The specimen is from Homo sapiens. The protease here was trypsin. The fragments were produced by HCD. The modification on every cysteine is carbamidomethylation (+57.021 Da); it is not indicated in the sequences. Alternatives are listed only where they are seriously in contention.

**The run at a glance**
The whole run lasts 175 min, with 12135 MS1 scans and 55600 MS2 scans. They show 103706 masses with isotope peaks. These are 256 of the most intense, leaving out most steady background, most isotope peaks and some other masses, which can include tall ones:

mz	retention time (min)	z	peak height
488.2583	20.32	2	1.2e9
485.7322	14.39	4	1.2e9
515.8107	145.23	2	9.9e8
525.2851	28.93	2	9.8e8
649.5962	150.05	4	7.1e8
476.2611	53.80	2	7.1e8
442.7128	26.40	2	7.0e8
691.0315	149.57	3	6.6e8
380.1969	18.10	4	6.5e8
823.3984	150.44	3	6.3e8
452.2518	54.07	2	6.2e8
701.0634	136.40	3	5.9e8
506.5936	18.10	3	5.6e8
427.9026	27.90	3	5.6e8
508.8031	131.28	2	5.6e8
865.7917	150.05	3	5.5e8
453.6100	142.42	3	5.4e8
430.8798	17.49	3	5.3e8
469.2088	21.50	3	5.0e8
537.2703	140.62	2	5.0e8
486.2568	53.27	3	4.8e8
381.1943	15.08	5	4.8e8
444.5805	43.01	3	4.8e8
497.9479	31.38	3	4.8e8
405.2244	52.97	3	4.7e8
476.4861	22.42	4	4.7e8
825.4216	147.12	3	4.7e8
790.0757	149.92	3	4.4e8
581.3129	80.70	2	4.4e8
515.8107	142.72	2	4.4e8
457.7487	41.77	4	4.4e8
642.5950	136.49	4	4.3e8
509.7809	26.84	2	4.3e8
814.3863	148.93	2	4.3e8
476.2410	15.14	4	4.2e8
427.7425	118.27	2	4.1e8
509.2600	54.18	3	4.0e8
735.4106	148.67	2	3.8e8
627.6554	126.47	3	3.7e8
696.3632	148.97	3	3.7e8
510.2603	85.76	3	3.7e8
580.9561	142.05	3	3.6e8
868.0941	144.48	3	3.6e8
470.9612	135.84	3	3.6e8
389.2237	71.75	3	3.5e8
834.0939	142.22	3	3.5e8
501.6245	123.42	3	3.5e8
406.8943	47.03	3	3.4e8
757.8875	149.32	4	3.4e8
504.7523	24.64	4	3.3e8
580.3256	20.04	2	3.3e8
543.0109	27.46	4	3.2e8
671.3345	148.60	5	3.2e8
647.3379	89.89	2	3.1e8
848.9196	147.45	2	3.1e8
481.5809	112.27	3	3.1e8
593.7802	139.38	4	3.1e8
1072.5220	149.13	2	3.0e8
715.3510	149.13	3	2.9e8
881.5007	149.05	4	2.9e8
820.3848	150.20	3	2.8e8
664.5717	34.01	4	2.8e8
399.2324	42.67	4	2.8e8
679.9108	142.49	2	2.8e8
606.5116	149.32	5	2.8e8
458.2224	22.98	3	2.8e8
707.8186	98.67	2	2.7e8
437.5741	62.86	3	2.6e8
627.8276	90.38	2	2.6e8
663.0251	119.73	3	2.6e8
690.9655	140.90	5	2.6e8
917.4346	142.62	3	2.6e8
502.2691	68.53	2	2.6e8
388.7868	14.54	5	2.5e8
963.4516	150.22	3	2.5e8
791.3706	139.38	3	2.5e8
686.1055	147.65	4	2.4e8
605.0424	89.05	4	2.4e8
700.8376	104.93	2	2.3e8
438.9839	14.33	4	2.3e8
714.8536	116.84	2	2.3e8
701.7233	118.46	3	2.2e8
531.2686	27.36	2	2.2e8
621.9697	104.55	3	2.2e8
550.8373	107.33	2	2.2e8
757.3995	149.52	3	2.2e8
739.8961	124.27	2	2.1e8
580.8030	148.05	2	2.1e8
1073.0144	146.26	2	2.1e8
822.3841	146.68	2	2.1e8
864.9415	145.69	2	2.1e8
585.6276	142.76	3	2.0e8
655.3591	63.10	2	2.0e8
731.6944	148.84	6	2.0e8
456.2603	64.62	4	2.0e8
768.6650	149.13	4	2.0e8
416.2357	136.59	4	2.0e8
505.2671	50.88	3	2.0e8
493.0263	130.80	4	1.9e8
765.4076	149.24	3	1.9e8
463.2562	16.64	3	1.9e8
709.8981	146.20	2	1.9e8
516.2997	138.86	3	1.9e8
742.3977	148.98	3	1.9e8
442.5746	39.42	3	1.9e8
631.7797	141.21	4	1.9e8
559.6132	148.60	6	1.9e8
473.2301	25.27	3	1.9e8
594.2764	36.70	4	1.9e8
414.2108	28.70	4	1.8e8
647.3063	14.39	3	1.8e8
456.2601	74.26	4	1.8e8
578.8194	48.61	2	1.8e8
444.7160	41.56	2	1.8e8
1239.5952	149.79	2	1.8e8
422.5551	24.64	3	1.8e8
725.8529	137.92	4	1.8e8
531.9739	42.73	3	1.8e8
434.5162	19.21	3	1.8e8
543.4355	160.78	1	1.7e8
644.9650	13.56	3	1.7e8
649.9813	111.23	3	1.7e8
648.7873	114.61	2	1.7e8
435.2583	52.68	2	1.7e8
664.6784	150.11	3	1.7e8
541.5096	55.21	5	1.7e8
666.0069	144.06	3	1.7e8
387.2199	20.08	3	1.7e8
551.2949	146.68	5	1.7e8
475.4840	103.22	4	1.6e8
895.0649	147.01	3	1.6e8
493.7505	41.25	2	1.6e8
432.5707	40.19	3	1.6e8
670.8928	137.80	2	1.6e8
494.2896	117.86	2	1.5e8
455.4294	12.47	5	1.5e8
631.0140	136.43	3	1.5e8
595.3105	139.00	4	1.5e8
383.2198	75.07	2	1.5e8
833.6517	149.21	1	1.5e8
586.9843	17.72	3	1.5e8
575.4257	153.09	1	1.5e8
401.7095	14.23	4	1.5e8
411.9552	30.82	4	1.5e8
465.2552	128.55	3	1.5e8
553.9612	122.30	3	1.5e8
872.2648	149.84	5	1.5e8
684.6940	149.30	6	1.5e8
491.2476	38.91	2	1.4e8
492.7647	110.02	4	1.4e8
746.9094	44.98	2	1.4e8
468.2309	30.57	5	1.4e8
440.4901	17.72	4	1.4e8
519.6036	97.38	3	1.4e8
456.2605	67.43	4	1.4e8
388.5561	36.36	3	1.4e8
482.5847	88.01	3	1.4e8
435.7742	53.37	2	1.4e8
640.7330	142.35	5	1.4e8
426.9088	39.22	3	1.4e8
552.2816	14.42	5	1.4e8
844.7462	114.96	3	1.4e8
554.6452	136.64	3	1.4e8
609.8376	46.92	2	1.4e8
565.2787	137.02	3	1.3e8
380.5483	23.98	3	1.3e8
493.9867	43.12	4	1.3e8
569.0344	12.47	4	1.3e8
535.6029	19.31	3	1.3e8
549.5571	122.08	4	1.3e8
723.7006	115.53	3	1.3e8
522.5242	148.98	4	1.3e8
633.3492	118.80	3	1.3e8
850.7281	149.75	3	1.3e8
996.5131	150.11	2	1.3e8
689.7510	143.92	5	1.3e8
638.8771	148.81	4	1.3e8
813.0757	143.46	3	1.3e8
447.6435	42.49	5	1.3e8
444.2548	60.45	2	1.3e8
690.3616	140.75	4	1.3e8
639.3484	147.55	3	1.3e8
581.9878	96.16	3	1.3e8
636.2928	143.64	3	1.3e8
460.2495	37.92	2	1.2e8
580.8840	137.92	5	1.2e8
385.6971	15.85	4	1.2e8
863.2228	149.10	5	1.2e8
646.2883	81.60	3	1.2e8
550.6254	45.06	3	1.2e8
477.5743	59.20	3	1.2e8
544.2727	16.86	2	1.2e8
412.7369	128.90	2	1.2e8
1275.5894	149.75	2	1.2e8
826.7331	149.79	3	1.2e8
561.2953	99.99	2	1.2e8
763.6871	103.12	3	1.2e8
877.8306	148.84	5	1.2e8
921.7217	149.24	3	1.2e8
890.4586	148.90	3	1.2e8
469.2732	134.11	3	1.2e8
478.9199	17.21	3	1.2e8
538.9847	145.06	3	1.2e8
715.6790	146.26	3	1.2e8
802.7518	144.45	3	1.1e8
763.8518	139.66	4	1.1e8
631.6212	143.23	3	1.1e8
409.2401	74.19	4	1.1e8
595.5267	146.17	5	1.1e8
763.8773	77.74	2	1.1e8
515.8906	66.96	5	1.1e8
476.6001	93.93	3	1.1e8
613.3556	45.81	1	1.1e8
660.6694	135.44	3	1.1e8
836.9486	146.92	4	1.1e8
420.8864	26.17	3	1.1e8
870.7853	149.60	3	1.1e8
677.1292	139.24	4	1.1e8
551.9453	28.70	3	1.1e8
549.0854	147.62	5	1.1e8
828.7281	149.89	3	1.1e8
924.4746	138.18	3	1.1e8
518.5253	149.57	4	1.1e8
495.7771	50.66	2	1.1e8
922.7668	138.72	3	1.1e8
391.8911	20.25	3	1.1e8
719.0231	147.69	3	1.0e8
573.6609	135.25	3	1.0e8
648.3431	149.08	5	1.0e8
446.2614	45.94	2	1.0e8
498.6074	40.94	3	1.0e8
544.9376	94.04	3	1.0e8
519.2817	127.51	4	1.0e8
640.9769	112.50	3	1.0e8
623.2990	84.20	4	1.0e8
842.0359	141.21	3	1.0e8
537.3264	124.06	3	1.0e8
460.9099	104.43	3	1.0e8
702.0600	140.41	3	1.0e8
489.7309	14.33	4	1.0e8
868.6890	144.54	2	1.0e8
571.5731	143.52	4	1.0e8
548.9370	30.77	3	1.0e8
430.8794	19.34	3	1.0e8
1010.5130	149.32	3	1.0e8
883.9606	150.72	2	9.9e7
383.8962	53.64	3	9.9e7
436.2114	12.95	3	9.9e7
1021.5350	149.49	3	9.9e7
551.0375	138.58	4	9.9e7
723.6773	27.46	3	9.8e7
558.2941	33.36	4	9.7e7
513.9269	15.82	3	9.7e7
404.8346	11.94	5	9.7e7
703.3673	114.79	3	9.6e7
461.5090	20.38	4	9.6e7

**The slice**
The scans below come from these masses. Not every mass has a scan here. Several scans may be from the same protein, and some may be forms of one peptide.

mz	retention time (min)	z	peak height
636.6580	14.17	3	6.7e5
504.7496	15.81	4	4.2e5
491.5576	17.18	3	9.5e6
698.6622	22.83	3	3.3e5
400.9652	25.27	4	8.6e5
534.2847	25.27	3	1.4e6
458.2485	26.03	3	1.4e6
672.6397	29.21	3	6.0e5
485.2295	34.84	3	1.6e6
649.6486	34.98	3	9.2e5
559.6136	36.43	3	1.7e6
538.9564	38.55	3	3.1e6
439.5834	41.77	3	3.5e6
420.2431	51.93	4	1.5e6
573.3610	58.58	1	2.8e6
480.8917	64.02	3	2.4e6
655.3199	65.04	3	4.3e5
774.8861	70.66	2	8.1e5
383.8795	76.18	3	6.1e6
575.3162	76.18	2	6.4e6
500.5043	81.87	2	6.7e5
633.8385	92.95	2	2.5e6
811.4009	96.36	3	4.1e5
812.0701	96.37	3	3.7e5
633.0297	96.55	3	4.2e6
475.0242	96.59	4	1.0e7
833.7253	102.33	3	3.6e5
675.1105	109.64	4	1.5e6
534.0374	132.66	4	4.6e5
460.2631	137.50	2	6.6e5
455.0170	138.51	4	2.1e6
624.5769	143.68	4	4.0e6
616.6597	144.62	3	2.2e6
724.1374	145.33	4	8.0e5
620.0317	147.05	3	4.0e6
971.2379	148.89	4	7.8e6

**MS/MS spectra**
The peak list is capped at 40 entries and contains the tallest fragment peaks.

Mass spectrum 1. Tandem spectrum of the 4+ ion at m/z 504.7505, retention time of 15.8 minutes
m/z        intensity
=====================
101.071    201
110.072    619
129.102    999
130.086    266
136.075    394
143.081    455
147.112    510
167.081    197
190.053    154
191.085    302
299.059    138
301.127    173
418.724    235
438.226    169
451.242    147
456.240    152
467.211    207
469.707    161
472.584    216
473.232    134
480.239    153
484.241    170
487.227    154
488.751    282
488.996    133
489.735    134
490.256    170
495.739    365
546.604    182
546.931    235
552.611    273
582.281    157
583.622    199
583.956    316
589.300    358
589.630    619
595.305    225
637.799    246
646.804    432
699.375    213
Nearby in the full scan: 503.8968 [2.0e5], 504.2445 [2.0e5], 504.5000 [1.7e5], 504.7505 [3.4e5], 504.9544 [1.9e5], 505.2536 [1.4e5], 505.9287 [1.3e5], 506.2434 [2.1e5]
Peak annotations: 101.071: Q immonium | 110.072: H immonium | 129.102: y1-H2O | 130.086: y1-NH3 | 147.112: y1 | 488.751: precursor-CH4SO++++ | 490.256: b9++
Possible sequences:
* KNRSDIGAHQPGM[Oxidation]SLSSSK, possible
* GEGHKDTETESAVAKSLEK, unlikely
Protein: Septin-8 (SEPTIN8, Q92599), if the peptide is right

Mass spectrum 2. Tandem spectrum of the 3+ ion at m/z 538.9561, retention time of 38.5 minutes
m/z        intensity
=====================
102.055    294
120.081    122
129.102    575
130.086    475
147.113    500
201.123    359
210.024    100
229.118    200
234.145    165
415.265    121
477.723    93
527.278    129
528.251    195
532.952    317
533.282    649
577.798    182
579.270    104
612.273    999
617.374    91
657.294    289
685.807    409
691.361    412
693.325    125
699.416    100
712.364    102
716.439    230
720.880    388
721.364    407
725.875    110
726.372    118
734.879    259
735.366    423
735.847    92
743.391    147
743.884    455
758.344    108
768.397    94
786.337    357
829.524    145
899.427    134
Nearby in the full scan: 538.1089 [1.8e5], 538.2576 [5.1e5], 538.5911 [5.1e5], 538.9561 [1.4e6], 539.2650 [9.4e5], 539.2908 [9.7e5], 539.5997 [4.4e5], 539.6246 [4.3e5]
Peak annotations: 102.055: E immonium | 129.102: y1-H2O | 130.086: y1-NH3 | 147.113: y1 | 234.145: y2 | 415.265: y7++ | 528.251: b4 | 532.952: precursor-H2O+++ | 533.282: precursor-NH3+++ | 577.798: b9++ | 617.374: y5 | 657.294: b5 | 691.361: b11++ | 699.416: y6-NH3 | 716.439: y6 | 725.875: b12-H2O++ | 726.372: b12-NH3++ | 734.879: b12++ | 758.344: a6 | 786.337: b6 | 829.524: y7 | 899.427: b7
Possible sequences:
* NREQEEIVRLNSK, confident
Protein: Intersectin-2 (ITSN2, Q9NZM3)

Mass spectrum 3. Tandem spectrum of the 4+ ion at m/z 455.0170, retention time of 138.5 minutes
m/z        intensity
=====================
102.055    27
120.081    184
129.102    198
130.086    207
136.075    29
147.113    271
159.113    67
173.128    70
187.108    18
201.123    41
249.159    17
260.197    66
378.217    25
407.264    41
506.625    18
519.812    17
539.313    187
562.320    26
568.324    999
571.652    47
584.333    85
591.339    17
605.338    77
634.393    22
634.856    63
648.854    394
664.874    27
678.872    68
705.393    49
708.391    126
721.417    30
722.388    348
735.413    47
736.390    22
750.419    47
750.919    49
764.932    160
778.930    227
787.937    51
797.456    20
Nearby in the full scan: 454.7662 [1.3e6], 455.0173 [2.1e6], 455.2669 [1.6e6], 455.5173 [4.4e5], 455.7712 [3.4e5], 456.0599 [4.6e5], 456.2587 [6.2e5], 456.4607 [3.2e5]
Peak annotations: 102.055: E immonium | 120.081: F immonium | 129.102: y1-H2O | 130.086: y1-NH3 | 147.113: y1 | 159.113: internal-SV-CO | 173.128: a2 | 187.108: internal-SV | 201.123: b2 | 260.197: y2 | 407.264: y3 | 539.313: y14+++ | 568.324: y15+++ | 705.393: b13++ | 736.390: y6 | 750.419: y13-NH3++ | 750.919: y13-NH3++ iso1 | 778.930: b14++
Possible sequences:
* LSVNARARIVAEEFLK selected as M+1, probable
Protein: Actin-related protein 2/3 complex subunit 4 (ARPC4, P59998)

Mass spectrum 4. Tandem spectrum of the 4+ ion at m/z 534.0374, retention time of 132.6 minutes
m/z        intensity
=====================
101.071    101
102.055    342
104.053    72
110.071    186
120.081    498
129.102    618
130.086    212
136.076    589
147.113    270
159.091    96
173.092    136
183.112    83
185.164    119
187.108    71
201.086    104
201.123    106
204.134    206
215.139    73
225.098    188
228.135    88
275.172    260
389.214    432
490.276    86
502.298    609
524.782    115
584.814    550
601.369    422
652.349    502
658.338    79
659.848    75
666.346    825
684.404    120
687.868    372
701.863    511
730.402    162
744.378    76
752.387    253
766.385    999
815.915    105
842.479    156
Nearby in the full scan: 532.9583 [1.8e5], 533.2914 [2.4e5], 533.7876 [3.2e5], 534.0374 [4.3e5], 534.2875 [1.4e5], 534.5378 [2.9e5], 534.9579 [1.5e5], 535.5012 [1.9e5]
Peak annotations: 102.055: a1 | 129.102: y1-H2O | 130.086: y1-NH3 | 136.076: Y immonium | 147.113: y1 | 159.091: W immonium | 173.092: internal-AT | 187.108: y2-NH3 | 201.086: internal-AE | 204.134: y2 | 228.135: internal-IN | 275.172: y3 | 389.214: y4 | 502.298: y5 | 584.814: b10++ | 601.369: y6 | 666.346: b11++ | 701.863: b12++ | 730.402: y7 | 766.385: b13++ | 815.915: b14++
Possible sequences:
* ETRRLPWATGYAEVINAGK selected as M+1, confident
Protein: Protein phosphatase 1H (PPM1H, Q9ULR3)

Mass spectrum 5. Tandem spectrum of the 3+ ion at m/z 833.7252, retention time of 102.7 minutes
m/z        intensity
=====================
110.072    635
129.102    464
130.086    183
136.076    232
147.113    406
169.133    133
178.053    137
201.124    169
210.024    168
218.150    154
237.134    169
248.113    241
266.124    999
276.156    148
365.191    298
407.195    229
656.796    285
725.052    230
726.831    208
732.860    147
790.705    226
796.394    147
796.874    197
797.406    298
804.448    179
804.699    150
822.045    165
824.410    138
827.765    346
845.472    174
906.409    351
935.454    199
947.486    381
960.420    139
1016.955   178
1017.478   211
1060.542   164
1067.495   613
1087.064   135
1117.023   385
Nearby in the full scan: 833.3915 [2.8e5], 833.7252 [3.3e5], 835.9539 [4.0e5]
Peak annotations: 110.072: H immonium | 129.102: y1-H2O | 130.086: y1-NH3 | 147.113: y1 | 201.124: internal-VT | 237.134: internal-HV | 248.113: b3-H2O | 266.124: b3 | 276.156: y2 | 365.191: b4 | 407.195: y3 | 790.705: y20+++ | 796.874: b15++ | 906.409: y7 | 960.420: y16++ | 1016.955: y17++ | 1067.495: y18++ | 1117.023: y19++
Possible sequences:
* GAHVTINARAEEDVEPECIMEK selected as M+1, probable
Protein: Drebrin-like protein (DBNL, Q9UJU6)

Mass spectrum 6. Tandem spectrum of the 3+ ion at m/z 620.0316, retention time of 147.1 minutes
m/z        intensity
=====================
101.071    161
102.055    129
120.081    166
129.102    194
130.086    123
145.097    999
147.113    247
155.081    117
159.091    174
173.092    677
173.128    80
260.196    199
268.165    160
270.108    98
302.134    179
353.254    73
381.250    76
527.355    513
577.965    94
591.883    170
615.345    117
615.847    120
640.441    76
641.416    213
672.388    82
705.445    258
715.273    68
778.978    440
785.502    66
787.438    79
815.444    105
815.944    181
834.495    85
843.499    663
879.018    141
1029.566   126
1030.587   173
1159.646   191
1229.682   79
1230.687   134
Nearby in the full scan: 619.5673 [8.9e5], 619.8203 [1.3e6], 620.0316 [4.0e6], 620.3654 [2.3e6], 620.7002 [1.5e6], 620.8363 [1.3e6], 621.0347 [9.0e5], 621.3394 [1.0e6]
Peak annotations: 101.071: Q immonium | 102.055: E immonium | 120.081: F immonium | 129.102: y1-H2O | 130.086: y1-NH3 | 145.097: a2 | 147.113: y1 | 155.081: b2-H2O | 173.092: b2 | 260.196: y2 | 268.165: internal-LPG | 302.134: b3 | 381.250: internal-LLPG | 527.355: y5 | 591.883: y11++ | 640.441: y6 | 641.416: y12++ | 705.445: y13++ | 778.978: y14++ | 834.495: y15-H2O++ | 843.499: y15++ | 879.018: y16++
Possible sequences:
* TAEFQVARTTLLPGLLK, confident
Protein: Phenylalanine--tRNA ligase beta subunit (FARSB, Q9NSD9)

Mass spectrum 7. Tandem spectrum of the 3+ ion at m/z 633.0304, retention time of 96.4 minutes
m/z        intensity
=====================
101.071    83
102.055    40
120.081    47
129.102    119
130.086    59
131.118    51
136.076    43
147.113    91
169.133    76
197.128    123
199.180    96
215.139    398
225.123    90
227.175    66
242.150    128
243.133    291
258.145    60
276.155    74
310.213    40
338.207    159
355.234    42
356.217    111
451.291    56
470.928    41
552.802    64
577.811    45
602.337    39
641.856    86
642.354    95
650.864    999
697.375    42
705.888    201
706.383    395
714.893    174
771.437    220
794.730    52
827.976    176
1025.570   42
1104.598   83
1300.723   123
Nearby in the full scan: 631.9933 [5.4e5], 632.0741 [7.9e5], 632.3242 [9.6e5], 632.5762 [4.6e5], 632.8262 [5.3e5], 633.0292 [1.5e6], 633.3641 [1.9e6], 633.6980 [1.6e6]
Peak annotations: 101.071: Q immonium | 102.055: a1 | 129.102: y1-H2O | 130.086: y1-NH3 | 147.113: y1 | 169.133: internal-PV-CO | 197.128: internal-PV | 199.180: internal-LL-CO | 215.139: a2 | 225.123: b2-H2O | 227.175: internal-LL | 242.150: internal-LQ | 243.133: b2 | 258.145: y2-H2O | 276.155: y2 | 338.207: b3-H2O | 355.234: internal-LLQ | 356.217: b3 | 451.291: b4-H2O | 552.802: y9++ | 602.337: y10++ | 641.856: y11-H2O++ | 642.354: y11-NH3++ | 650.864: y11++ | 705.888: y12-H2O++ | 706.383: y12-NH3++ | 714.893: y12++ | 771.437: y13++ | 827.976: y14++ | 1104.598: y9 | 1300.723: y11
Possible sequences:
* ELLLQPVTISRNEKEK, confident
Protein: Actin-related protein 2/3 complex subunit 4 (ARPC4, P59998)

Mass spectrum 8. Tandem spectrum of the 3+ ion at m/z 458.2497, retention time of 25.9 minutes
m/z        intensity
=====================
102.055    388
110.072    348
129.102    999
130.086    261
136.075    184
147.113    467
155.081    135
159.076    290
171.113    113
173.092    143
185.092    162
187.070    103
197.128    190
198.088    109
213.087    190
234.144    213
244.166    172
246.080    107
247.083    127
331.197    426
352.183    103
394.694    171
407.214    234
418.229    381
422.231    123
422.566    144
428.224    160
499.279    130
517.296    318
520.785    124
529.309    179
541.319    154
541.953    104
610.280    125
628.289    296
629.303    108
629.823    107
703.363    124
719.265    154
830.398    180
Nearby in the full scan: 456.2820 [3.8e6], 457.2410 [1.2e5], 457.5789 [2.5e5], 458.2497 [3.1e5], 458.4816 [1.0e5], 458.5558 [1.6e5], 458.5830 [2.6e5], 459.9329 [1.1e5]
Peak annotations: 102.055: a1 | 129.102: y1-H2O | 130.086: y1-NH3 | 147.113: y1 | 173.092: a2 | 234.144: y2 | 331.197: y3 | 418.229: y4 | 517.296: y5 | 628.289: b6-H2O
Possible sequences:
* EAETKSPLVSPSK, probable
Protein: Beta-adducin (ADD2, P35612)

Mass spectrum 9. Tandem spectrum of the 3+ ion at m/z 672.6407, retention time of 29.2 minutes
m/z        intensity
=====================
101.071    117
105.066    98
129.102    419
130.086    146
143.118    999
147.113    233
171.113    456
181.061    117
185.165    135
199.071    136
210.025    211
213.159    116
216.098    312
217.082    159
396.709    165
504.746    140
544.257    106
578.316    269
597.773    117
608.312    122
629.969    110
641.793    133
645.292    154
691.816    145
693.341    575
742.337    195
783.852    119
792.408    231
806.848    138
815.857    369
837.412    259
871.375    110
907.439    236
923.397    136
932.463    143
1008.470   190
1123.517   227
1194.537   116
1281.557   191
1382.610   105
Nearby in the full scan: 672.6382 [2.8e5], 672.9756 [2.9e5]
Peak annotations: 101.071: Q immonium | 129.102: y1-H2O | 130.086: y1-NH3 | 143.118: a2 | 147.113: y1 | 171.113: b2 | 199.071: internal-DT-H2O | 216.098: internal-SQ | 217.082: internal-DT | 396.709: y7++ | 504.746: y9++ | 578.316: y5 | 597.773: y11++ | 691.816: y13++ | 693.341: y6 | 742.337: y14++ | 792.408: y7 | 806.848: y15-H2O++ | 815.857: y15++ | 871.375: y16-NH3++ | 907.439: y8 | 923.397: y17++ | 1008.470: y9 | 1123.517: y10 | 1194.537: y11 | 1281.557: y12 | 1382.610: y13
Possible sequences:
* GLSQM[Oxidation]TTSADTDVDTSKDK, confident
Protein: Beta-adducin (ADD2, P35612)

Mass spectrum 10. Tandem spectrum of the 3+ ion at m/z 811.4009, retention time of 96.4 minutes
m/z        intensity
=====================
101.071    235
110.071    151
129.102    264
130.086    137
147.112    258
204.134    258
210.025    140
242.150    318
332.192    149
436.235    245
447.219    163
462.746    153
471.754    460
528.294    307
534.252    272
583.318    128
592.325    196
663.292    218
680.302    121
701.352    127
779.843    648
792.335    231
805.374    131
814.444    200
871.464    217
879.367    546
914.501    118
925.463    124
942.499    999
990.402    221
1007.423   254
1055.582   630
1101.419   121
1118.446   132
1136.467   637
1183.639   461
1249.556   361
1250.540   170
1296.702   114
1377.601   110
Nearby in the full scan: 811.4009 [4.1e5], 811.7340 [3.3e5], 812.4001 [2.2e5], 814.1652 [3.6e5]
Peak annotations: 101.071: a1 | 129.102: y1-H2O | 130.086: y1-NH3 | 147.112: y1 | 204.134: y2 | 242.150: b2 | 332.192: y3 | 436.235: b8++ | 447.219: y4 | 462.746: b9-H2O++ | 471.754: b9++ | 528.294: b10++ | 534.252: y5 | 583.318: b11-H2O++ | 592.325: b11++ | 663.292: y6 | 680.302: y12-H2O++ | 701.352: b6 | 792.335: y7 | 814.444: b7 | 871.464: b8 | 879.367: y8 | 914.501: a9 | 925.463: b9-NH3 | 942.499: b9 | 990.402: y9-NH3 | 1007.423: y9 | 1055.582: b10 | 1118.446: y10-H2O | 1136.467: y10 | 1183.639: b11 | 1249.556: y11 | 1377.601: y12
Possible sequences:
* QLRSESIGALQIEQSEESDQGK, confident
Protein: Isoform 4 of Receptor-type tyrosine-protein phosphatase delta (PTPRD, P23468-4)

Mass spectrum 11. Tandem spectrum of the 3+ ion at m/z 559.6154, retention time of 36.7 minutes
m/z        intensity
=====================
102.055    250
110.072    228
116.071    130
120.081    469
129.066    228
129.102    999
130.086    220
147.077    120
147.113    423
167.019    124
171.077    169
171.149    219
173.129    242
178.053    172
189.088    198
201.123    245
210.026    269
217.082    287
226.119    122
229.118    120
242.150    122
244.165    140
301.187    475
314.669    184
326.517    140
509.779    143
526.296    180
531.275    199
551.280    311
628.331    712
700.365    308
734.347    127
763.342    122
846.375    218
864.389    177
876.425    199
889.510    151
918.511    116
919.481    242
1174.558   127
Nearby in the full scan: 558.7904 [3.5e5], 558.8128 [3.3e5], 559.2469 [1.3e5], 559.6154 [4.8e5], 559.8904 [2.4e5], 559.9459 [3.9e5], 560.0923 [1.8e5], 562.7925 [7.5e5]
Peak annotations: 102.055: a1 | 129.102: y1-H2O | 130.086: y1-NH3 | 147.113: y1 | 301.187: y3 | 526.296: y5 | 700.365: y7 | 846.375: b8-H2O | 864.389: b8
Possible sequences:
* ERAMSTTSISSPQPGK, probable
Protein: Drebrin-like protein (DBNL, Q9UJU6)

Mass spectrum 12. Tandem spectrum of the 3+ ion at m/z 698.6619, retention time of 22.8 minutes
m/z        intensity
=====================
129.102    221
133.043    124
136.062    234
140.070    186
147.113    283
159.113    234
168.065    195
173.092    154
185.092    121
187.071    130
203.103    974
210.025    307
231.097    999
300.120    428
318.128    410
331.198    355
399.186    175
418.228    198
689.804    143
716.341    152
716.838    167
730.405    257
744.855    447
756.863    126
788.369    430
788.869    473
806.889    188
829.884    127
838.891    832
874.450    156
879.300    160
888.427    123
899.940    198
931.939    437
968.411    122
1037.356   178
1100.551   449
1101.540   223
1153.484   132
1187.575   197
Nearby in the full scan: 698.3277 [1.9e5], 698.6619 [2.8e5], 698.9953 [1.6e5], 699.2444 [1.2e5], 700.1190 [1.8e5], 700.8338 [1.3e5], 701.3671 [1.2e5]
Peak annotations: 129.102: y1-H2O | 147.113: y1 | 185.092: internal-SP | 187.071: internal-EG | 203.103: a2 | 231.097: b2 | 300.120: b3-H2O | 318.128: b3 | 331.198: y3 | 399.186: b4-H2O | 418.228: y4 | 716.341: y14++ | 716.838: y14++ iso1 | 730.405: y7 | 744.855: y15++ | 788.369: y16++ | 788.869: y16++ iso1 | 806.889: y17-CH4SO++ | 829.884: y17-H2O++ | 838.891: y17++ | 874.450: y9 | 888.427: y18++ | 899.940: y19-CH4SO++ | 931.939: y19++ | 1100.551: y11 | 1187.575: y12
Possible sequences:
* TESVTSGPM[Oxidation]SPEGSPSKSPSK selected as M+1, likely
* TESVTSGP[Oxidation]MSPEGSPSKSPSK selected as M+1, unlikely
Protein: Beta-adducin (ADD2, P35612)

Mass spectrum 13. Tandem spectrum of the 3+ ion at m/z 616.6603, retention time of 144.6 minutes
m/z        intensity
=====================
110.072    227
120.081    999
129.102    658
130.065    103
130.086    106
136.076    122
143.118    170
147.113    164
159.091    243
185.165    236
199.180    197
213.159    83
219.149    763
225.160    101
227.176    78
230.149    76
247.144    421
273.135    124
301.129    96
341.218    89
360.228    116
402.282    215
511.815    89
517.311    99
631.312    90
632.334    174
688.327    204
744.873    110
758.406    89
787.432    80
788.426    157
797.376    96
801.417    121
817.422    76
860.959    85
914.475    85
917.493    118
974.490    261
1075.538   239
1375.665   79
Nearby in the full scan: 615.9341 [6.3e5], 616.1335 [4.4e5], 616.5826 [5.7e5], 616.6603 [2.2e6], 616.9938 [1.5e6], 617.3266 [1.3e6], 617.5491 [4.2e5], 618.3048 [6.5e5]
Peak annotations: 120.081: F immonium | 129.102: y1-H2O | 130.086: y1-NH3 | 147.113: y1 | 159.091: W immonium | 185.165: internal-VL-CO | 199.180: internal-LI-CO | 213.159: internal-VL | 219.149: a2 | 227.176: internal-LI | 247.144: b2 | 273.135: internal-NW-CO | 301.129: internal-NW | 341.218: internal-LIN | 360.228: b3 | 402.282: y3 | 517.311: y4 | 631.312: y11++ | 632.334: y5 | 688.327: y12++ | 744.873: y13++ | 788.426: y7 | 801.417: y14++ | 914.475: b8-NH3 | 974.490: y9 | 1075.538: y10 | 1375.665: y12
Possible sequences:
* FVLINWTGEGVN[Deamidated]DVRK, confident
Protein: Drebrin-like protein (DBNL, Q9UJU6)

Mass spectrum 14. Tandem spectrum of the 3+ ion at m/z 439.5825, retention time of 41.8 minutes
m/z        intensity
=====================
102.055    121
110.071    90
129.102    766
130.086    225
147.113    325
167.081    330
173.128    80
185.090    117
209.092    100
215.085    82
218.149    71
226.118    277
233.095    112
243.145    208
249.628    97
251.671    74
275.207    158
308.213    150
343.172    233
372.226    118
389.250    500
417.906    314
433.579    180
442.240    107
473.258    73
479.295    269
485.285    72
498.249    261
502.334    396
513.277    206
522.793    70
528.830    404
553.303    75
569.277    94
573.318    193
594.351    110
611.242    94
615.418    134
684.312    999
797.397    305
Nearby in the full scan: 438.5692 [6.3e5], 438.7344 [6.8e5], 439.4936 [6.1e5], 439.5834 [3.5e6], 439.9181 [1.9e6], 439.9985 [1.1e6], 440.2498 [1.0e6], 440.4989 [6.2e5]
Peak annotations: 102.055: a1 | 129.102: y1-H2O | 130.086: y1-NH3 | 147.113: y1 | 233.095: a2 | 243.145: internal-NK | 249.628: b4-H2O++ | 251.671: y4++ | 275.207: y2 | 308.213: y5++ | 343.172: internal-RAD | 372.226: y3-NH3 | 389.250: y3 | 433.579: precursor-H2O+++ | 442.240: internal-VRAD | 479.295: y8++ | 498.249: b4-H2O | 502.334: y4 | 528.830: y9++ | 594.351: y10++ | 615.418: y5 | 684.312: b6-H2O | 797.397: b7-H2O
Possible sequences:
* EMVRADLINKK, confident
Protein: Phenylalanine--tRNA ligase beta subunit (FARSB, Q9NSD9)

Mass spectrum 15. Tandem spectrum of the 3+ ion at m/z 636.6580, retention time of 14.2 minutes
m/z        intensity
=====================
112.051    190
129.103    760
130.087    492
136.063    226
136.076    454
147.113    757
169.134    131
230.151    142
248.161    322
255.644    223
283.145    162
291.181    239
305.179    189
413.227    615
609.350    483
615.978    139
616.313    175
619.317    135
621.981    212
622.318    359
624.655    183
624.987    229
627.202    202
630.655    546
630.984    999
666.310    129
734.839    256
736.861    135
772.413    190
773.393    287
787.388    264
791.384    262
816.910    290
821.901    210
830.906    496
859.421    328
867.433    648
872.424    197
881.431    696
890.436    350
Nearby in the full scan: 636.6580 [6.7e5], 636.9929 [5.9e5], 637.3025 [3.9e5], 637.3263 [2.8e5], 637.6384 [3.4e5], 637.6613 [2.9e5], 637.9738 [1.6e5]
Peak annotations: 129.103: y1-H2O | 130.087: y1-NH3 | 136.076: Y immonium | 147.113: y1 | 230.151: y2-H2O | 248.161: y2 | 255.644: b5++ | 305.179: b6++ | 413.227: b4 | 609.350: b6 | 616.313: internal-PVYQQ | 630.655: precursor-H2O+++ | 630.984: precursor-NH3+++ | 736.861: b13++ | 772.413: b7 | 787.388: b14++ | 821.901: b15-H2O++ | 830.906: b15++ | 867.433: y16-H2O++ | 872.424: b16-H2O++ | 881.431: b16++
Possible sequences:
* RAGQPVYQQGRACTSTK, probable
Protein: [F-actin]-monooxygenase MICAL1 (MICAL1, Q8TDZ2)

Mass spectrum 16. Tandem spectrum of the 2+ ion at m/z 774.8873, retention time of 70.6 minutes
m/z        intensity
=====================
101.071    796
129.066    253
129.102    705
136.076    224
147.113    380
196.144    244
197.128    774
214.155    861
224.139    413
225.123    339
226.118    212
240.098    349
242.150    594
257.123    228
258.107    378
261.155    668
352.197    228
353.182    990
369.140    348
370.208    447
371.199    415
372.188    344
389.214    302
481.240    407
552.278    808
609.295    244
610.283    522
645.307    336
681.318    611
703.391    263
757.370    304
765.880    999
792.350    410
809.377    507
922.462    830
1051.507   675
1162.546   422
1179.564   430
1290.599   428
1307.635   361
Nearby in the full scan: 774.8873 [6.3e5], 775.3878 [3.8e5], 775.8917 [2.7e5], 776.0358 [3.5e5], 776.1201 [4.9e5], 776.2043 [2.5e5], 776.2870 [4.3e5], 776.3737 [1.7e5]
Peak annotations: 101.071: a1 | 129.102: y1-H2O | 136.076: Y immonium | 147.113: y1 | 214.155: a2 | 224.139: b2-H2O | 225.123: b2-NH3 | 240.098: internal-QE-H2O | 242.150: b2 | 257.123: internal-QQ | 258.107: internal-QE | 261.155: y2 | 352.197: b3-H2O | 353.182: b3-NH3 | 370.208: b3 | 372.188: y3-NH3 | 389.214: y3 | 481.240: b4-NH3 | 552.278: y4 | 609.295: b5-H2O | 610.283: b5-NH3 | 645.307: y10-H2O++ | 681.318: y5 | 765.880: precursor-H2O++ | 792.350: y6-NH3 | 809.377: y6 | 922.462: y7 | 1051.507: y8 | 1162.546: y9-NH3 | 1179.564: y9 | 1290.599: y10-NH3
Possible sequences:
* QLQQELQEYQNK, confident
Protein: Intersectin-2 (ITSN2, Q9NZM3)

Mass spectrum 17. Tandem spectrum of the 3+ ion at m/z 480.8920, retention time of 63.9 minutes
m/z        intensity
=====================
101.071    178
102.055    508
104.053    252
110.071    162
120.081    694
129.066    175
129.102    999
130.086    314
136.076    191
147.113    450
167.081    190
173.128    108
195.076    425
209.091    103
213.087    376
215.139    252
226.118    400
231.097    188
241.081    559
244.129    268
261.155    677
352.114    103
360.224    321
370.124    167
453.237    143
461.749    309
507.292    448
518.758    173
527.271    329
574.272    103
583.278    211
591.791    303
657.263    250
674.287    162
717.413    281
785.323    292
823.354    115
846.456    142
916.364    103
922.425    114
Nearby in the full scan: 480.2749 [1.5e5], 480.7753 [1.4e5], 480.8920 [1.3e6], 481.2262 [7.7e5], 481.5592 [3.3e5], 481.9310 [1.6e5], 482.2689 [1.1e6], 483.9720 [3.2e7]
Peak annotations: 101.071: Q immonium | 102.055: a1 | 104.053: M immonium | 120.081: F immonium | 129.102: y1-H2O | 130.086: y1-NH3 | 147.113: y1 | 231.097: a2 | 241.081: b2-H2O | 244.129: y2-NH3 | 261.155: y2 | 360.224: y3 | 370.124: b3-H2O | 453.237: y7-NH3++ | 461.749: y7++ | 507.292: y4 | 518.758: y8-NH3++ | 527.271: y8++ | 583.278: y9-NH3++ | 591.791: y9++ | 657.263: b5-H2O | 785.323: b6-H2O | 916.364: b7-H2O
Possible sequences:
* EEEMRQMFVNK, confident
Protein: Septin-8 (SEPTIN8, Q92599)

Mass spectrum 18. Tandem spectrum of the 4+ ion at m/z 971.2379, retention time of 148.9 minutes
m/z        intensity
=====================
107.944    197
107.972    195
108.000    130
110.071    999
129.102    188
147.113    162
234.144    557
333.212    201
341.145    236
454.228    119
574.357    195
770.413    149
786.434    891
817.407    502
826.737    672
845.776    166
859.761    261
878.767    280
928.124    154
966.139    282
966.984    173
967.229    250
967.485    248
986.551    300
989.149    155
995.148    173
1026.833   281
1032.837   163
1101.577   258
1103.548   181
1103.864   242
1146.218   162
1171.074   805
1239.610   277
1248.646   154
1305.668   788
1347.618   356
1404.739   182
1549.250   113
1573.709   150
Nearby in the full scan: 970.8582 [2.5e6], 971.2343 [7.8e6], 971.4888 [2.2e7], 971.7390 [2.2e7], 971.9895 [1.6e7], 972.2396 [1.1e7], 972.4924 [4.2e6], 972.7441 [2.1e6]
Peak annotations: 110.071: H immonium | 129.102: y1-H2O | 147.113: y1 | 234.144: y2 | 333.212: y3 | 341.145: internal-PDQ | 454.228: internal-LPDQ | 574.357: y5 | 770.413: y22+++ | 786.434: y7 | 826.737: b23+++ | 845.776: y24+++ | 859.761: b24+++ | 878.767: b25+++ | 966.139: b27+++ | 966.984: precursor-NH3++++ | 967.229: precursor-NH3++++ iso1 | 967.485: precursor-NH3++++ iso2 | 986.551: y9 | 995.148: b28+++ | 1032.837: b29+++ | 1101.577: y10 | 1146.218: b32+++ | 1171.074: b22++ | 1239.610: b23++ | 1248.646: y11 | 1305.668: y12 | 1347.618: b12 | 1404.739: y13 | 1573.709: b14
Possible sequences:
* [Acetyl]-AATDLERFSNAEPEPRSLSLGGHVGFDSLPDQLVSK, probable
Protein: Septin-8 (SEPTIN8, Q92599)

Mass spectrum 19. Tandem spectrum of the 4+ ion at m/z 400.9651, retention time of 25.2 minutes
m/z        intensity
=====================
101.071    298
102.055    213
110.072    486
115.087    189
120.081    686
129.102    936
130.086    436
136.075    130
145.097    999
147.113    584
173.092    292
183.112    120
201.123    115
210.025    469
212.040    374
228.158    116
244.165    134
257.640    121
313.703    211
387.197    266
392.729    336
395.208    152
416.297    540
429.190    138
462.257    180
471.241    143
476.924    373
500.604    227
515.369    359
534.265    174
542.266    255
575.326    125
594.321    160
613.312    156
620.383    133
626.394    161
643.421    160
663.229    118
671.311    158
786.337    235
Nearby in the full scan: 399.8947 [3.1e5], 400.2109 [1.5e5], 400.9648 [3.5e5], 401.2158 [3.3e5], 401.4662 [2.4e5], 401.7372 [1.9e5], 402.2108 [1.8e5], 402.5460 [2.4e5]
Peak annotations: 101.071: Q immonium | 102.055: E immonium | 129.102: y1-H2O | 130.086: y1-NH3 | 145.097: a2 | 147.113: y1 | 173.092: b2 | 313.703: y5-NH3++ | 416.297: y3 | 476.924: y12+++ | 500.604: y13+++ | 515.369: y4 | 626.394: y5-NH3 | 643.421: y5
Possible sequences:
* TAADRQAEDQVLRK, probable
Protein: [F-actin]-monooxygenase MICAL1 (MICAL1, Q8TDZ2)

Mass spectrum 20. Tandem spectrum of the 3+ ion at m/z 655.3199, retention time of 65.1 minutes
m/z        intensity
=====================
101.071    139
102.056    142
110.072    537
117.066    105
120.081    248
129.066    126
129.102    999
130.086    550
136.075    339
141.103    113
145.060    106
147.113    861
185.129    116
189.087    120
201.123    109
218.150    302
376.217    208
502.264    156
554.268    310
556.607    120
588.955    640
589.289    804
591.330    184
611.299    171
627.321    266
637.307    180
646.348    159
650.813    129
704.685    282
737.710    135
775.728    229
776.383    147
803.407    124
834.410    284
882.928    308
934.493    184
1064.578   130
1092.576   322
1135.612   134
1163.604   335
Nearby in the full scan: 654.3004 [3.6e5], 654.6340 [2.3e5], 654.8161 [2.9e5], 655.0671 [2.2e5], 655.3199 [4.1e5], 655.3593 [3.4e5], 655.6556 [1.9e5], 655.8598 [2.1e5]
Peak annotations: 101.071: a2 | 129.066: b2 | 129.102: y1-H2O | 130.086: y1-NH3 | 136.075: Y immonium | 147.113: y1 | 588.955: y16+++ | 589.289: y16+++ iso1 | 627.321: y11-H2O++ | 834.410: y15++ | 882.928: y16++
Possible sequences:
* GAAPPDSPVVYSDRAGYNK, possible
Protein: LIM and cysteine-rich domains protein 1 (LMCD1, Q9NZU5), if the peptide is right
Looks chimeric with: SRFTVLTESAAK (2+, m/z 655.36): 218.150: y2 | 376.217: y4 | 934.493: b8 | 1092.576: b10 | 1163.604: b11

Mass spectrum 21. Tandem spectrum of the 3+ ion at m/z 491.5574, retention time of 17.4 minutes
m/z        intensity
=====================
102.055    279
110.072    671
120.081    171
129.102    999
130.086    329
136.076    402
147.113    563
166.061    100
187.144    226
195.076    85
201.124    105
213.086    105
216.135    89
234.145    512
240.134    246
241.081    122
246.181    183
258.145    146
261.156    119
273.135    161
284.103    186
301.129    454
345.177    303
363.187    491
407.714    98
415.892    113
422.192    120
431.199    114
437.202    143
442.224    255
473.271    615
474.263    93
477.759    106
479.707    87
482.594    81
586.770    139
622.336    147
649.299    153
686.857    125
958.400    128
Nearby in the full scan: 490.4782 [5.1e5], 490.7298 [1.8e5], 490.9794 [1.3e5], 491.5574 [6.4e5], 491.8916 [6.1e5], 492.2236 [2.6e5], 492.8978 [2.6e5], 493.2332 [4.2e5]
Peak annotations: 102.055: a1 | 120.081: F immonium | 129.102: y1-H2O | 130.086: y1-NH3 | 147.113: y1 | 241.081: b2-H2O | 261.156: y2
Possible sequences:
* EEEM[Oxidation]RQM[Oxidation]FVNK, possible
* VSFENM[Oxidation]TVGEESK, unlikely
Protein: Septin-8 (SEPTIN8, Q92599), if the peptide is right

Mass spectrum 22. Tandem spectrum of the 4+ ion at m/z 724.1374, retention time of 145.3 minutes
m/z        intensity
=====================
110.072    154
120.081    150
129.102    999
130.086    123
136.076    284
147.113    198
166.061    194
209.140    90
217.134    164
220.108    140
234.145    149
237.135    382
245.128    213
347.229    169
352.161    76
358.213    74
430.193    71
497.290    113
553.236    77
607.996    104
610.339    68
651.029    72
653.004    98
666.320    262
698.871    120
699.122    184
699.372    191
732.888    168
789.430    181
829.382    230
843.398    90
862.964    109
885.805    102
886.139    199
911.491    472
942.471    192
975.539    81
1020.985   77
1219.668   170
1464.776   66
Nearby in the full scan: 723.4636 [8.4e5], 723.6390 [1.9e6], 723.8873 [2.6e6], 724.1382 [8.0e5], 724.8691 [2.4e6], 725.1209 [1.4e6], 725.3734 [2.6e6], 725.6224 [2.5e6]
Peak annotations: 110.072: H immonium | 120.081: F immonium | 129.102: y1-H2O | 130.086: y1-NH3 | 136.076: Y immonium | 147.113: y1 | 209.140: a2 | 217.134: internal-PF-CO | 234.145: y2 | 237.135: b2 | 245.128: internal-PF | 347.229: y3 | 352.161: b3 | 358.213: internal-PFL | 430.193: internal-DSNI | 497.290: y8++ | 553.236: b5 | 607.996: y16+++ | 610.339: y10++ | 666.320: b6 | 698.871: y24++++ | 699.122: y24++++ iso1 | 699.372: y24++++ iso2 | 732.888: y13++ | 789.430: y14++ | 829.382: b7 | 862.964: y15++ | 885.805: y23+++ | 886.139: y23+++ iso1 | 911.491: y16++ | 942.471: b8 | 975.539: y17++ | 1219.668: y10 | 1464.776: y13
Possible sequences:
* VHDSNIYIKPFLSSAPEVRIYDLSK selected as M+2, confident
Protein: Protein phosphatase 1H (PPM1H, Q9ULR3)

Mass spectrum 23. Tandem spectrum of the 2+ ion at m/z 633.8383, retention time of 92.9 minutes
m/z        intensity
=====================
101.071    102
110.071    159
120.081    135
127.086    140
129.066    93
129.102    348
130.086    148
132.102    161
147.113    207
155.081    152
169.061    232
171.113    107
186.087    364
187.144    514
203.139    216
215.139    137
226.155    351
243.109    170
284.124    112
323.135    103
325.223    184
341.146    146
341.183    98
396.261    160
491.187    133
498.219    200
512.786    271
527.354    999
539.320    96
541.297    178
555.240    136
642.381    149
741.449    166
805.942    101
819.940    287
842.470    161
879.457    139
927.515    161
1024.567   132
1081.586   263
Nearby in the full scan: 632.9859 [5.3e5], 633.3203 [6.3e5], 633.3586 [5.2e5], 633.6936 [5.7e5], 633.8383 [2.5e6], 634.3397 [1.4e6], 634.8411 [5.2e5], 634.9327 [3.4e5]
Peak annotations: 101.071: Q immonium | 127.086: internal-GP-CO | 132.102: y1 | 155.081: internal-GP | 169.061: b2-NH3 | 171.113: internal-VA | 186.087: b2 | 203.139: y2 | 226.155: internal-PK | 243.109: b3 | 284.124: internal-PGE | 323.135: b4-NH3 | 325.223: internal-PKV | 341.146: internal-GPGE | 341.183: internal-DPK | 396.261: internal-PKVA | 498.219: internal-PGEVD | 512.786: y10++ | 527.354: y5 | 541.297: y11++ | 642.381: y6 | 741.449: y7 | 927.515: y9 | 1024.567: y10 | 1081.586: y11
Possible sequences:
* GQGPGEVDPKVAL, confident
Protein: NADH dehydrogenase [ubiquinone] 1 beta subcomplex subunit 7 (NDUFB7, P17568)

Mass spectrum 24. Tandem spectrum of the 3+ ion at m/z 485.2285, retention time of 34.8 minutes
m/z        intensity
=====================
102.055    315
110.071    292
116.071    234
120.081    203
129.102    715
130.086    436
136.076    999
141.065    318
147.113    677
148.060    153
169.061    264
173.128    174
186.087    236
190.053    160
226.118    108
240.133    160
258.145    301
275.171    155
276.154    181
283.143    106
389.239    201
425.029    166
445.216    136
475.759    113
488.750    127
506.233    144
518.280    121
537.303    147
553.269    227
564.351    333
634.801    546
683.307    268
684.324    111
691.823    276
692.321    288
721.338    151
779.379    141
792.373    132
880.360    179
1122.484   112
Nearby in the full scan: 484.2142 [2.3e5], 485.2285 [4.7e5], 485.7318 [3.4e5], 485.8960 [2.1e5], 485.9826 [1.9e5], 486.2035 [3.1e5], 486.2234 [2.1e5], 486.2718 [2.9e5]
Peak annotations: 102.055: E immonium | 129.102: y1-H2O | 130.086: y1-NH3 | 136.076: Y immonium | 147.113: y1 | 169.061: b2-NH3 | 186.087: b2 | 258.145: y2-H2O | 276.154: y2 | 389.239: y3 | 488.750: y8++ | 506.233: internal-YERG | 518.280: y4 | 553.269: y9++ | 634.801: y10++ | 683.307: y11-NH3++ | 691.823: y11++ | 692.321: y11++ iso1
Possible sequences:
* ANYERGNMELEK, confident
Protein: Intersectin-2 (ITSN2, Q9NZM3)

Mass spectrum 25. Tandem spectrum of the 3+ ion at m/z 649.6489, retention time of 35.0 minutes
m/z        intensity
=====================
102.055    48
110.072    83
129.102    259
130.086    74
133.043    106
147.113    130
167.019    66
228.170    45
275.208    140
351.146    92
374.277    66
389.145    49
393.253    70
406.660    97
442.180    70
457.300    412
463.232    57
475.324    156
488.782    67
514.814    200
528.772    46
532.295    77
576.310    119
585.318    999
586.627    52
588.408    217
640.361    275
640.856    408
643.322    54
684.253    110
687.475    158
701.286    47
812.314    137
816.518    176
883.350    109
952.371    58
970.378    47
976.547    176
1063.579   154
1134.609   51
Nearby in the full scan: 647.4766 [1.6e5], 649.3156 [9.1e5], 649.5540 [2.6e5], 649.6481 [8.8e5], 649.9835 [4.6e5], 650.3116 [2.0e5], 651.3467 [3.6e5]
Peak annotations: 102.055: E immonium | 110.072: H immonium | 129.102: y1-H2O | 130.086: y1-NH3 | 133.043: C(cam) immonium | 147.113: y1 | 228.170: internal-VK | 275.208: y2 | 374.277: y3 | 389.145: internal-CEV | 406.660: b7++ | 442.180: b8++ | 475.324: y4 | 488.782: y8++ | 532.295: y9++ | 588.408: y5 | 684.253: b6 | 687.475: y6 | 812.314: b7 | 816.518: y7 | 883.350: b8 | 952.371: b9-H2O | 970.378: b9 | 976.547: y8 | 1063.579: y9 | 1134.609: y10
Possible sequences:
* STHNEDQASCEVLTVKK selected as M+1, confident
Protein: Protein phosphatase 1H (PPM1H, Q9ULR3)

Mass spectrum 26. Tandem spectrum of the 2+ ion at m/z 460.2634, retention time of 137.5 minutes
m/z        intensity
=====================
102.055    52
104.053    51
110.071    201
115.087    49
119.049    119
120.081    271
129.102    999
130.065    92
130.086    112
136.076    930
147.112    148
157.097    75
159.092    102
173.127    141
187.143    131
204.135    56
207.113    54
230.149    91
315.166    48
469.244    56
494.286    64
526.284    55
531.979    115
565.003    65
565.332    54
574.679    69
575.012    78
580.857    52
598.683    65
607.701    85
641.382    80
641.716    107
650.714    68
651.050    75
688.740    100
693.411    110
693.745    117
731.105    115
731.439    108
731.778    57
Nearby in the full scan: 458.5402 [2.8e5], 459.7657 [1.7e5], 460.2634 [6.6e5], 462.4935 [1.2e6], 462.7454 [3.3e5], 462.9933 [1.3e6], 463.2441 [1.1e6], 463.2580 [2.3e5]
Peak annotations: no ion series assigned
Possible sequences: not identified

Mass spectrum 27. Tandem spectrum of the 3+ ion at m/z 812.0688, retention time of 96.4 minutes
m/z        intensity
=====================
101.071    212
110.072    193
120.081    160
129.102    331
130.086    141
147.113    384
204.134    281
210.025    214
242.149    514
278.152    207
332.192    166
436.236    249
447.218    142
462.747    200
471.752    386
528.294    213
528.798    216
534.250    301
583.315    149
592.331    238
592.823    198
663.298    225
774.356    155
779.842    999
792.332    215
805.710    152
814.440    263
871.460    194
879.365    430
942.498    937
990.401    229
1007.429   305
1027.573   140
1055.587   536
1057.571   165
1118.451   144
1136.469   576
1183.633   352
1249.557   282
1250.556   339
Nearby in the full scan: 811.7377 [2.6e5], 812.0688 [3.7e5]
Peak annotations: 101.071: a1 | 129.102: y1-H2O | 130.086: y1-NH3 | 147.113: y1 | 204.134: y2 | 242.149: b2 | 332.192: y3 | 436.236: b8++ | 447.218: y4 | 462.747: b9-H2O++ | 471.752: b9++ | 528.294: b10++ | 528.798: b10++ iso1 | 534.250: y5 | 583.315: b11-H2O++ | 592.331: b11++ | 663.298: y6 | 792.332: y7 | 814.440: b7 | 871.460: b8 | 879.365: y8 | 942.498: b9 | 990.401: y9-NH3 | 1007.429: y9 | 1055.587: b10 | 1118.451: y10-H2O | 1136.469: y10 | 1183.633: b11 | 1249.557: y11 | 1250.556: y11 iso1
Possible sequences:
* QLRSESIGALQIEQSEESDQGK selected as M+2, confident
Protein: Isoform 4 of Receptor-type tyrosine-protein phosphatase delta (PTPRD, P23468-4)

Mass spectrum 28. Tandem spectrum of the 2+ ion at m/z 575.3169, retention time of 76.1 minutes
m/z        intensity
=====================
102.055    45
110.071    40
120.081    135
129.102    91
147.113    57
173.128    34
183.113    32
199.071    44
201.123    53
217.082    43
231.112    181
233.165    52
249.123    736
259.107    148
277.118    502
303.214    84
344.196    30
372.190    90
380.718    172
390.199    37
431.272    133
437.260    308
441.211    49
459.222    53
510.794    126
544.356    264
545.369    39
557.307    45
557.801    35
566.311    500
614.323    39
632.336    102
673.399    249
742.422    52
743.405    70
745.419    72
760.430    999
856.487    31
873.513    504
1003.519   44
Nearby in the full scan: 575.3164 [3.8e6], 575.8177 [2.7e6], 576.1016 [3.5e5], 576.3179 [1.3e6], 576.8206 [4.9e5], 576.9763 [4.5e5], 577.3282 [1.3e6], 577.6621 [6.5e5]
Peak annotations: 102.055: a1 | 120.081: F immonium | 129.102: y1-H2O | 147.113: y1 | 173.128: internal-LS-CO | 183.113: internal-LS-H2O | 199.071: internal-SE-H2O | 201.123: internal-LS | 217.082: internal-SE | 249.123: a2 | 259.107: b2-H2O | 277.118: b2 | 303.214: y2 | 372.190: b3-H2O | 380.718: y6++ | 390.199: b3 | 431.272: y3 | 437.260: y7++ | 459.222: b4-H2O | 510.794: y8++ | 544.356: y4 | 566.311: precursor-H2O++ | 673.399: y5 | 742.422: y6-H2O | 743.405: y6-NH3 | 760.430: y6 | 856.487: y7-NH3 | 873.513: y7 | 1003.519: b8
Possible sequences:
* EFLSELQRK, confident
Protein: Septin-8 (SEPTIN8, Q92599)

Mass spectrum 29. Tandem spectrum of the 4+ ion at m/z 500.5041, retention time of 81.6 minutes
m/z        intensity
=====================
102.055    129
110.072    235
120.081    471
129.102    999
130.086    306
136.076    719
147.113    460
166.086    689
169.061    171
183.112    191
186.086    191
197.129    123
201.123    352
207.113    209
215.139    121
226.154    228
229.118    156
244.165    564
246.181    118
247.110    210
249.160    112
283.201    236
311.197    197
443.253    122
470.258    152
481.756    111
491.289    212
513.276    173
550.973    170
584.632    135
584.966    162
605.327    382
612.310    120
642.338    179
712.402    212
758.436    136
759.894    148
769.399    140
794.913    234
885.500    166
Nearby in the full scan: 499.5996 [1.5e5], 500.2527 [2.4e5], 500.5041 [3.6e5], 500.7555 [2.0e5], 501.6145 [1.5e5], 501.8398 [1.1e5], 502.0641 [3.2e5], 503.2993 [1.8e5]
Peak annotations: 120.081: F immonium | 129.102: y1-H2O | 130.086: y1-NH3 | 136.076: Y immonium | 147.113: y1 | 183.112: b2-CH4SO | 226.154: y2-H2O | 244.165: y2 | 247.110: b2 | 584.632: y15+++ | 584.966: y15+++ iso1 | 712.402: y7 | 794.913: y14++
Possible sequences:
* VM[Oxidation]YAFCRVKDPNSGLPK selected as M+1, probable
Protein: Drebrin-like protein (DBNL, Q9UJU6)

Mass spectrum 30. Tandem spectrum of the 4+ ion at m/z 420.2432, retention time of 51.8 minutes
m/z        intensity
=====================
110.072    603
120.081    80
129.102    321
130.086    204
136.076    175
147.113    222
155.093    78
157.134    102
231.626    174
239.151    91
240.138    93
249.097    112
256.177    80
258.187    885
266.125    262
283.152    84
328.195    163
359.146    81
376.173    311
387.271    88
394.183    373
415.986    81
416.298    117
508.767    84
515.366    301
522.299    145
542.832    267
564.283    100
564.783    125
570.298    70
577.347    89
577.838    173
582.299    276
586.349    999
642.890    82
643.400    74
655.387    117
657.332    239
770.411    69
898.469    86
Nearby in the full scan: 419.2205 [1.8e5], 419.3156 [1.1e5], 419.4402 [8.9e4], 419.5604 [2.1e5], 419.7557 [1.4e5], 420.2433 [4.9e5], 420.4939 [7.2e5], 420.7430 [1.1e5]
Peak annotations: 110.072: H immonium | 129.102: y1-H2O | 130.086: y1-NH3 | 147.113: y1 | 249.097: b2-NH3 | 256.177: internal-VR | 258.187: y4++ | 266.125: b2 | 376.173: b3-H2O | 394.183: b3 | 415.986: precursor-NH3++++ | 416.298: y3 | 515.366: y4 | 542.832: y9++ | 577.347: y10-H2O++ | 577.838: y10-NH3++ | 582.299: b10++ | 586.349: y10++ | 642.890: y11++
Possible sequences:
* HQQISGRLQDVRLK, confident
Protein: Intersectin-2 (ITSN2, Q9NZM3)

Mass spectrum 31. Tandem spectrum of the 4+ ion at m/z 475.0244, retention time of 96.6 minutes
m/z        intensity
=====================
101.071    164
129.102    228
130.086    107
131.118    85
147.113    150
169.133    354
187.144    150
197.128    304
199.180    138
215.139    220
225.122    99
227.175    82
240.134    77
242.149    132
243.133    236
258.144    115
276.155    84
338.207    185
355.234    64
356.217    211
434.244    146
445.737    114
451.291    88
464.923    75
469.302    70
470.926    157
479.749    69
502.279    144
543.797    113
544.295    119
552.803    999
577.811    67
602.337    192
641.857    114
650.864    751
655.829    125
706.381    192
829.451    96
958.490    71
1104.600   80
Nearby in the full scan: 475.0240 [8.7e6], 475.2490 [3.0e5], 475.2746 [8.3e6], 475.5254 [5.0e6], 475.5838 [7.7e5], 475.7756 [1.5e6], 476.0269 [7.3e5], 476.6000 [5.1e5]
Same neutral mass as scan 7, in a different charge state and at about the same time. Shared peaks include that scan's b2, b3, y1, y2, y9, y9++, y10++ and y11++.
Peak annotations: 101.071: Q immonium | 129.102: y1-H2O | 130.086: y1-NH3 | 147.113: y1 | 169.133: internal-PV-CO | 197.128: internal-PV | 199.180: internal-LL-CO | 215.139: a2 | 225.122: b2-H2O | 227.175: internal-LL | 242.149: internal-LQ | 243.133: b2 | 258.144: y2-H2O | 276.155: y2 | 338.207: b3-H2O | 355.234: internal-LLQ | 356.217: b3 | 434.244: y11+++ | 445.737: y7++ | 451.291: b4-H2O | 469.302: b4 | 502.279: y8++ | 543.797: y9-H2O++ | 544.295: y9-NH3++ | 552.803: y9++ | 602.337: y10++ | 641.857: y11-H2O++ | 650.864: y11++ | 706.381: y12-NH3++ | 1104.600: y9
Possible sequences:
* ELLLQPVTISRNEKEK, confident
Protein: Actin-related protein 2/3 complex subunit 4 (ARPC4, P59998)

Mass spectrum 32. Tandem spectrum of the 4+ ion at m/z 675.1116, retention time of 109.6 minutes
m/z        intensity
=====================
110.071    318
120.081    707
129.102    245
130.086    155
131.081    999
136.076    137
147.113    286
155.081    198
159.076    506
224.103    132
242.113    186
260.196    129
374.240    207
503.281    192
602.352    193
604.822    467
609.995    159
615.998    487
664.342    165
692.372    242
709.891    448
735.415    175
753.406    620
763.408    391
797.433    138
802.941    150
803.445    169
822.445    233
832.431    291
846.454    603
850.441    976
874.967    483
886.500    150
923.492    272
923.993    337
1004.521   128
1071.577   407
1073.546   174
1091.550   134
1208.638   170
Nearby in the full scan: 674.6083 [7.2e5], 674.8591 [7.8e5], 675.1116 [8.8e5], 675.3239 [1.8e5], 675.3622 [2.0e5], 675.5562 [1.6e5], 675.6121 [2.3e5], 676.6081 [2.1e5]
Peak annotations: 110.071: H immonium | 120.081: F immonium | 129.102: y1-H2O | 130.086: y1-NH3 | 131.081: a2 | 147.113: y1 | 155.081: internal-PG | 159.076: b2 | 224.103: internal-SPG-H2O | 242.113: internal-SPG | 260.196: y2 | 374.240: y3 | 503.281: y4 | 602.352: y5 | 604.822: y11++ | 615.998: y18+++ | 664.342: b6 | 709.891: y13++ | 735.415: a7 | 753.406: y14++ | 763.408: b7 | 797.433: y23+++ | 802.941: y15++ | 803.445: y15++ iso1 | 822.445: a8 | 832.431: b8-H2O | 846.454: y16++ | 850.441: b8 | 874.967: y17++ | 886.500: y8 | 923.492: y18++ | 923.993: y18++ iso1 | 1004.521: b10 | 1071.577: y10 | 1073.546: b11-H2O | 1091.550: b11 | 1208.638: y11
Possible sequences:
* SAFTRTVSPGSVSPIHGQGQVVENLK selected as M+2, confident
Protein: Intersectin-2 (ITSN2, Q9NZM3)

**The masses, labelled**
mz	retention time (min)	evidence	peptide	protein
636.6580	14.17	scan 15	RAGQPVYQQGRACTSTK	MICAL1
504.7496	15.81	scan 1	KNRSDIGAHQPGM[Oxidation]SLSSSK (uncertain)	SEPTIN8, if the peptide is right
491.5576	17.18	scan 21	EEEM[Oxidation]RQM[Oxidation]FVNK (uncertain)	SEPTIN8, if the peptide is right
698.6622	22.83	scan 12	TESVTSGPM[Oxidation]SPEGSPSKSPSK selected as M+1 (site uncertain)	ADD2
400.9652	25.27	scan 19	TAADRQAEDQVLRK	MICAL1
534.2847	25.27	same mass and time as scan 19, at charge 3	TAADRQAEDQVLRK	MICAL1
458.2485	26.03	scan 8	EAETKSPLVSPSK	ADD2
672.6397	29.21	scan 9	GLSQM[Oxidation]TTSADTDVDTSKDK	ADD2
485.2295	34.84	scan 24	ANYERGNMELEK	ITSN2
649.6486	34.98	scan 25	STHNEDQASCEVLTVKK selected as M+1	PPM1H
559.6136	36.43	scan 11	ERAMSTTSISSPQPGK	DBNL
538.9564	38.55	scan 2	NREQEEIVRLNSK	ITSN2
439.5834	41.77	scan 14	EMVRADLINKK	FARSB
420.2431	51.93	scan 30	HQQISGRLQDVRLK	ITSN2
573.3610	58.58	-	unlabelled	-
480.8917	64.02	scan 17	EEEMRQMFVNK	SEPTIN8
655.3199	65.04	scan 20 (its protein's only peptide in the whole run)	GAAPPDSPVVYSDRAGYNK (uncertain)	LMCD1, if the peptide is right (rests on one peptide)
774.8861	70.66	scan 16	QLQQELQEYQNK	ITSN2
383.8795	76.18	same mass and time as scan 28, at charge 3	EFLSELQRK	SEPTIN8
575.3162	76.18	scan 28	EFLSELQRK	SEPTIN8
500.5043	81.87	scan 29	VM[Oxidation]YAFCRVKDPNSGLPK selected as M+1	DBNL
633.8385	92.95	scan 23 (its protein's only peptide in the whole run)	GQGPGEVDPKVAL	NDUFB7 (rests on one peptide)
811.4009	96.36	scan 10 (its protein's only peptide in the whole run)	QLRSESIGALQIEQSEESDQGK	PTPRD (rests on one peptide)
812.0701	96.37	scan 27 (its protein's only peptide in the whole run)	QLRSESIGALQIEQSEESDQGK selected as M+2	PTPRD (rests on one peptide)
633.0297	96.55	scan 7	ELLLQPVTISRNEKEK	ARPC4
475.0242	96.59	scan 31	ELLLQPVTISRNEKEK	ARPC4
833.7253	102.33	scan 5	GAHVTINARAEEDVEPECIMEK selected as M+1	DBNL
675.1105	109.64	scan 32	SAFTRTVSPGSVSPIHGQGQVVENLK selected as M+2	ITSN2
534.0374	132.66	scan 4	ETRRLPWATGYAEVINAGK selected as M+1	PPM1H
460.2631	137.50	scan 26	unlabelled	-
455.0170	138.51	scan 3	LSVNARARIVAEEFLK selected as M+1	ARPC4
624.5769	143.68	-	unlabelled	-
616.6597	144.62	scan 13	FVLINWTGEGVN[Deamidated]DVRK	DBNL
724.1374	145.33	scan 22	VHDSNIYIKPFLSSAPEVRIYDLSK selected as M+2	PPM1H
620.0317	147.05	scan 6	TAEFQVARTTLLPGLLK	FARSB
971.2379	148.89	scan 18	[Acetyl]-AATDLERFSNAEPEPRSLSLGGHVGFDSLPDQLVSK	SEPTIN8

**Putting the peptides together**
- Scans 2, 16, 24, 30 and 32: 5 peptides of Intersectin-2 (ITSN2, Q9NZM3). These scans cover residues 369-380, 475-487, 502-515, 539-550 and 877-902 of its 1697 residues.
- Scans 3, 7 and 31: 2 peptides of Actin-related protein 2/3 complex subunit 4 (ARPC4, P59998). These scans cover residues 45-60 and 151-166 of its 168 residues.
- Scans 4, 22 and 25: 3 peptides of Protein phosphatase 1H (PPM1H, Q9ULR3). These scans cover residues 70-105 and 399-423 of its 514 residues.
- Scans 5, 11, 13 and 29: 4 peptides of Drebrin-like protein (DBNL, Q9UJU6). These scans cover residues 62-94, 110-131 and 265-280 of its 430 residues.
- Scans 6 and 14: 2 peptides of Phenylalanine--tRNA ligase beta subunit (FARSB, Q9NSD9). These scans cover residues 307-317 and 444-460 of its 589 residues.
- Scans 8, 9 and 12: 3 peptides of Beta-adducin (ADD2, P35612). These scans cover residues 608-620 and 665-704 of its 726 residues.
- Scans 15 and 19: 2 peptides of [F-actin]-monooxygenase MICAL1 (MICAL1, Q8TDZ2). These scans cover residues 70-86 and 1023-1036 of its 1067 residues.
- Scans 17, 18 and 28: 3 peptides of Septin-8 (SEPTIN8, Q92599). These scans cover residues 2-37 and 332-351 of its 483 residues. Scans 1 and 21 may belong here too.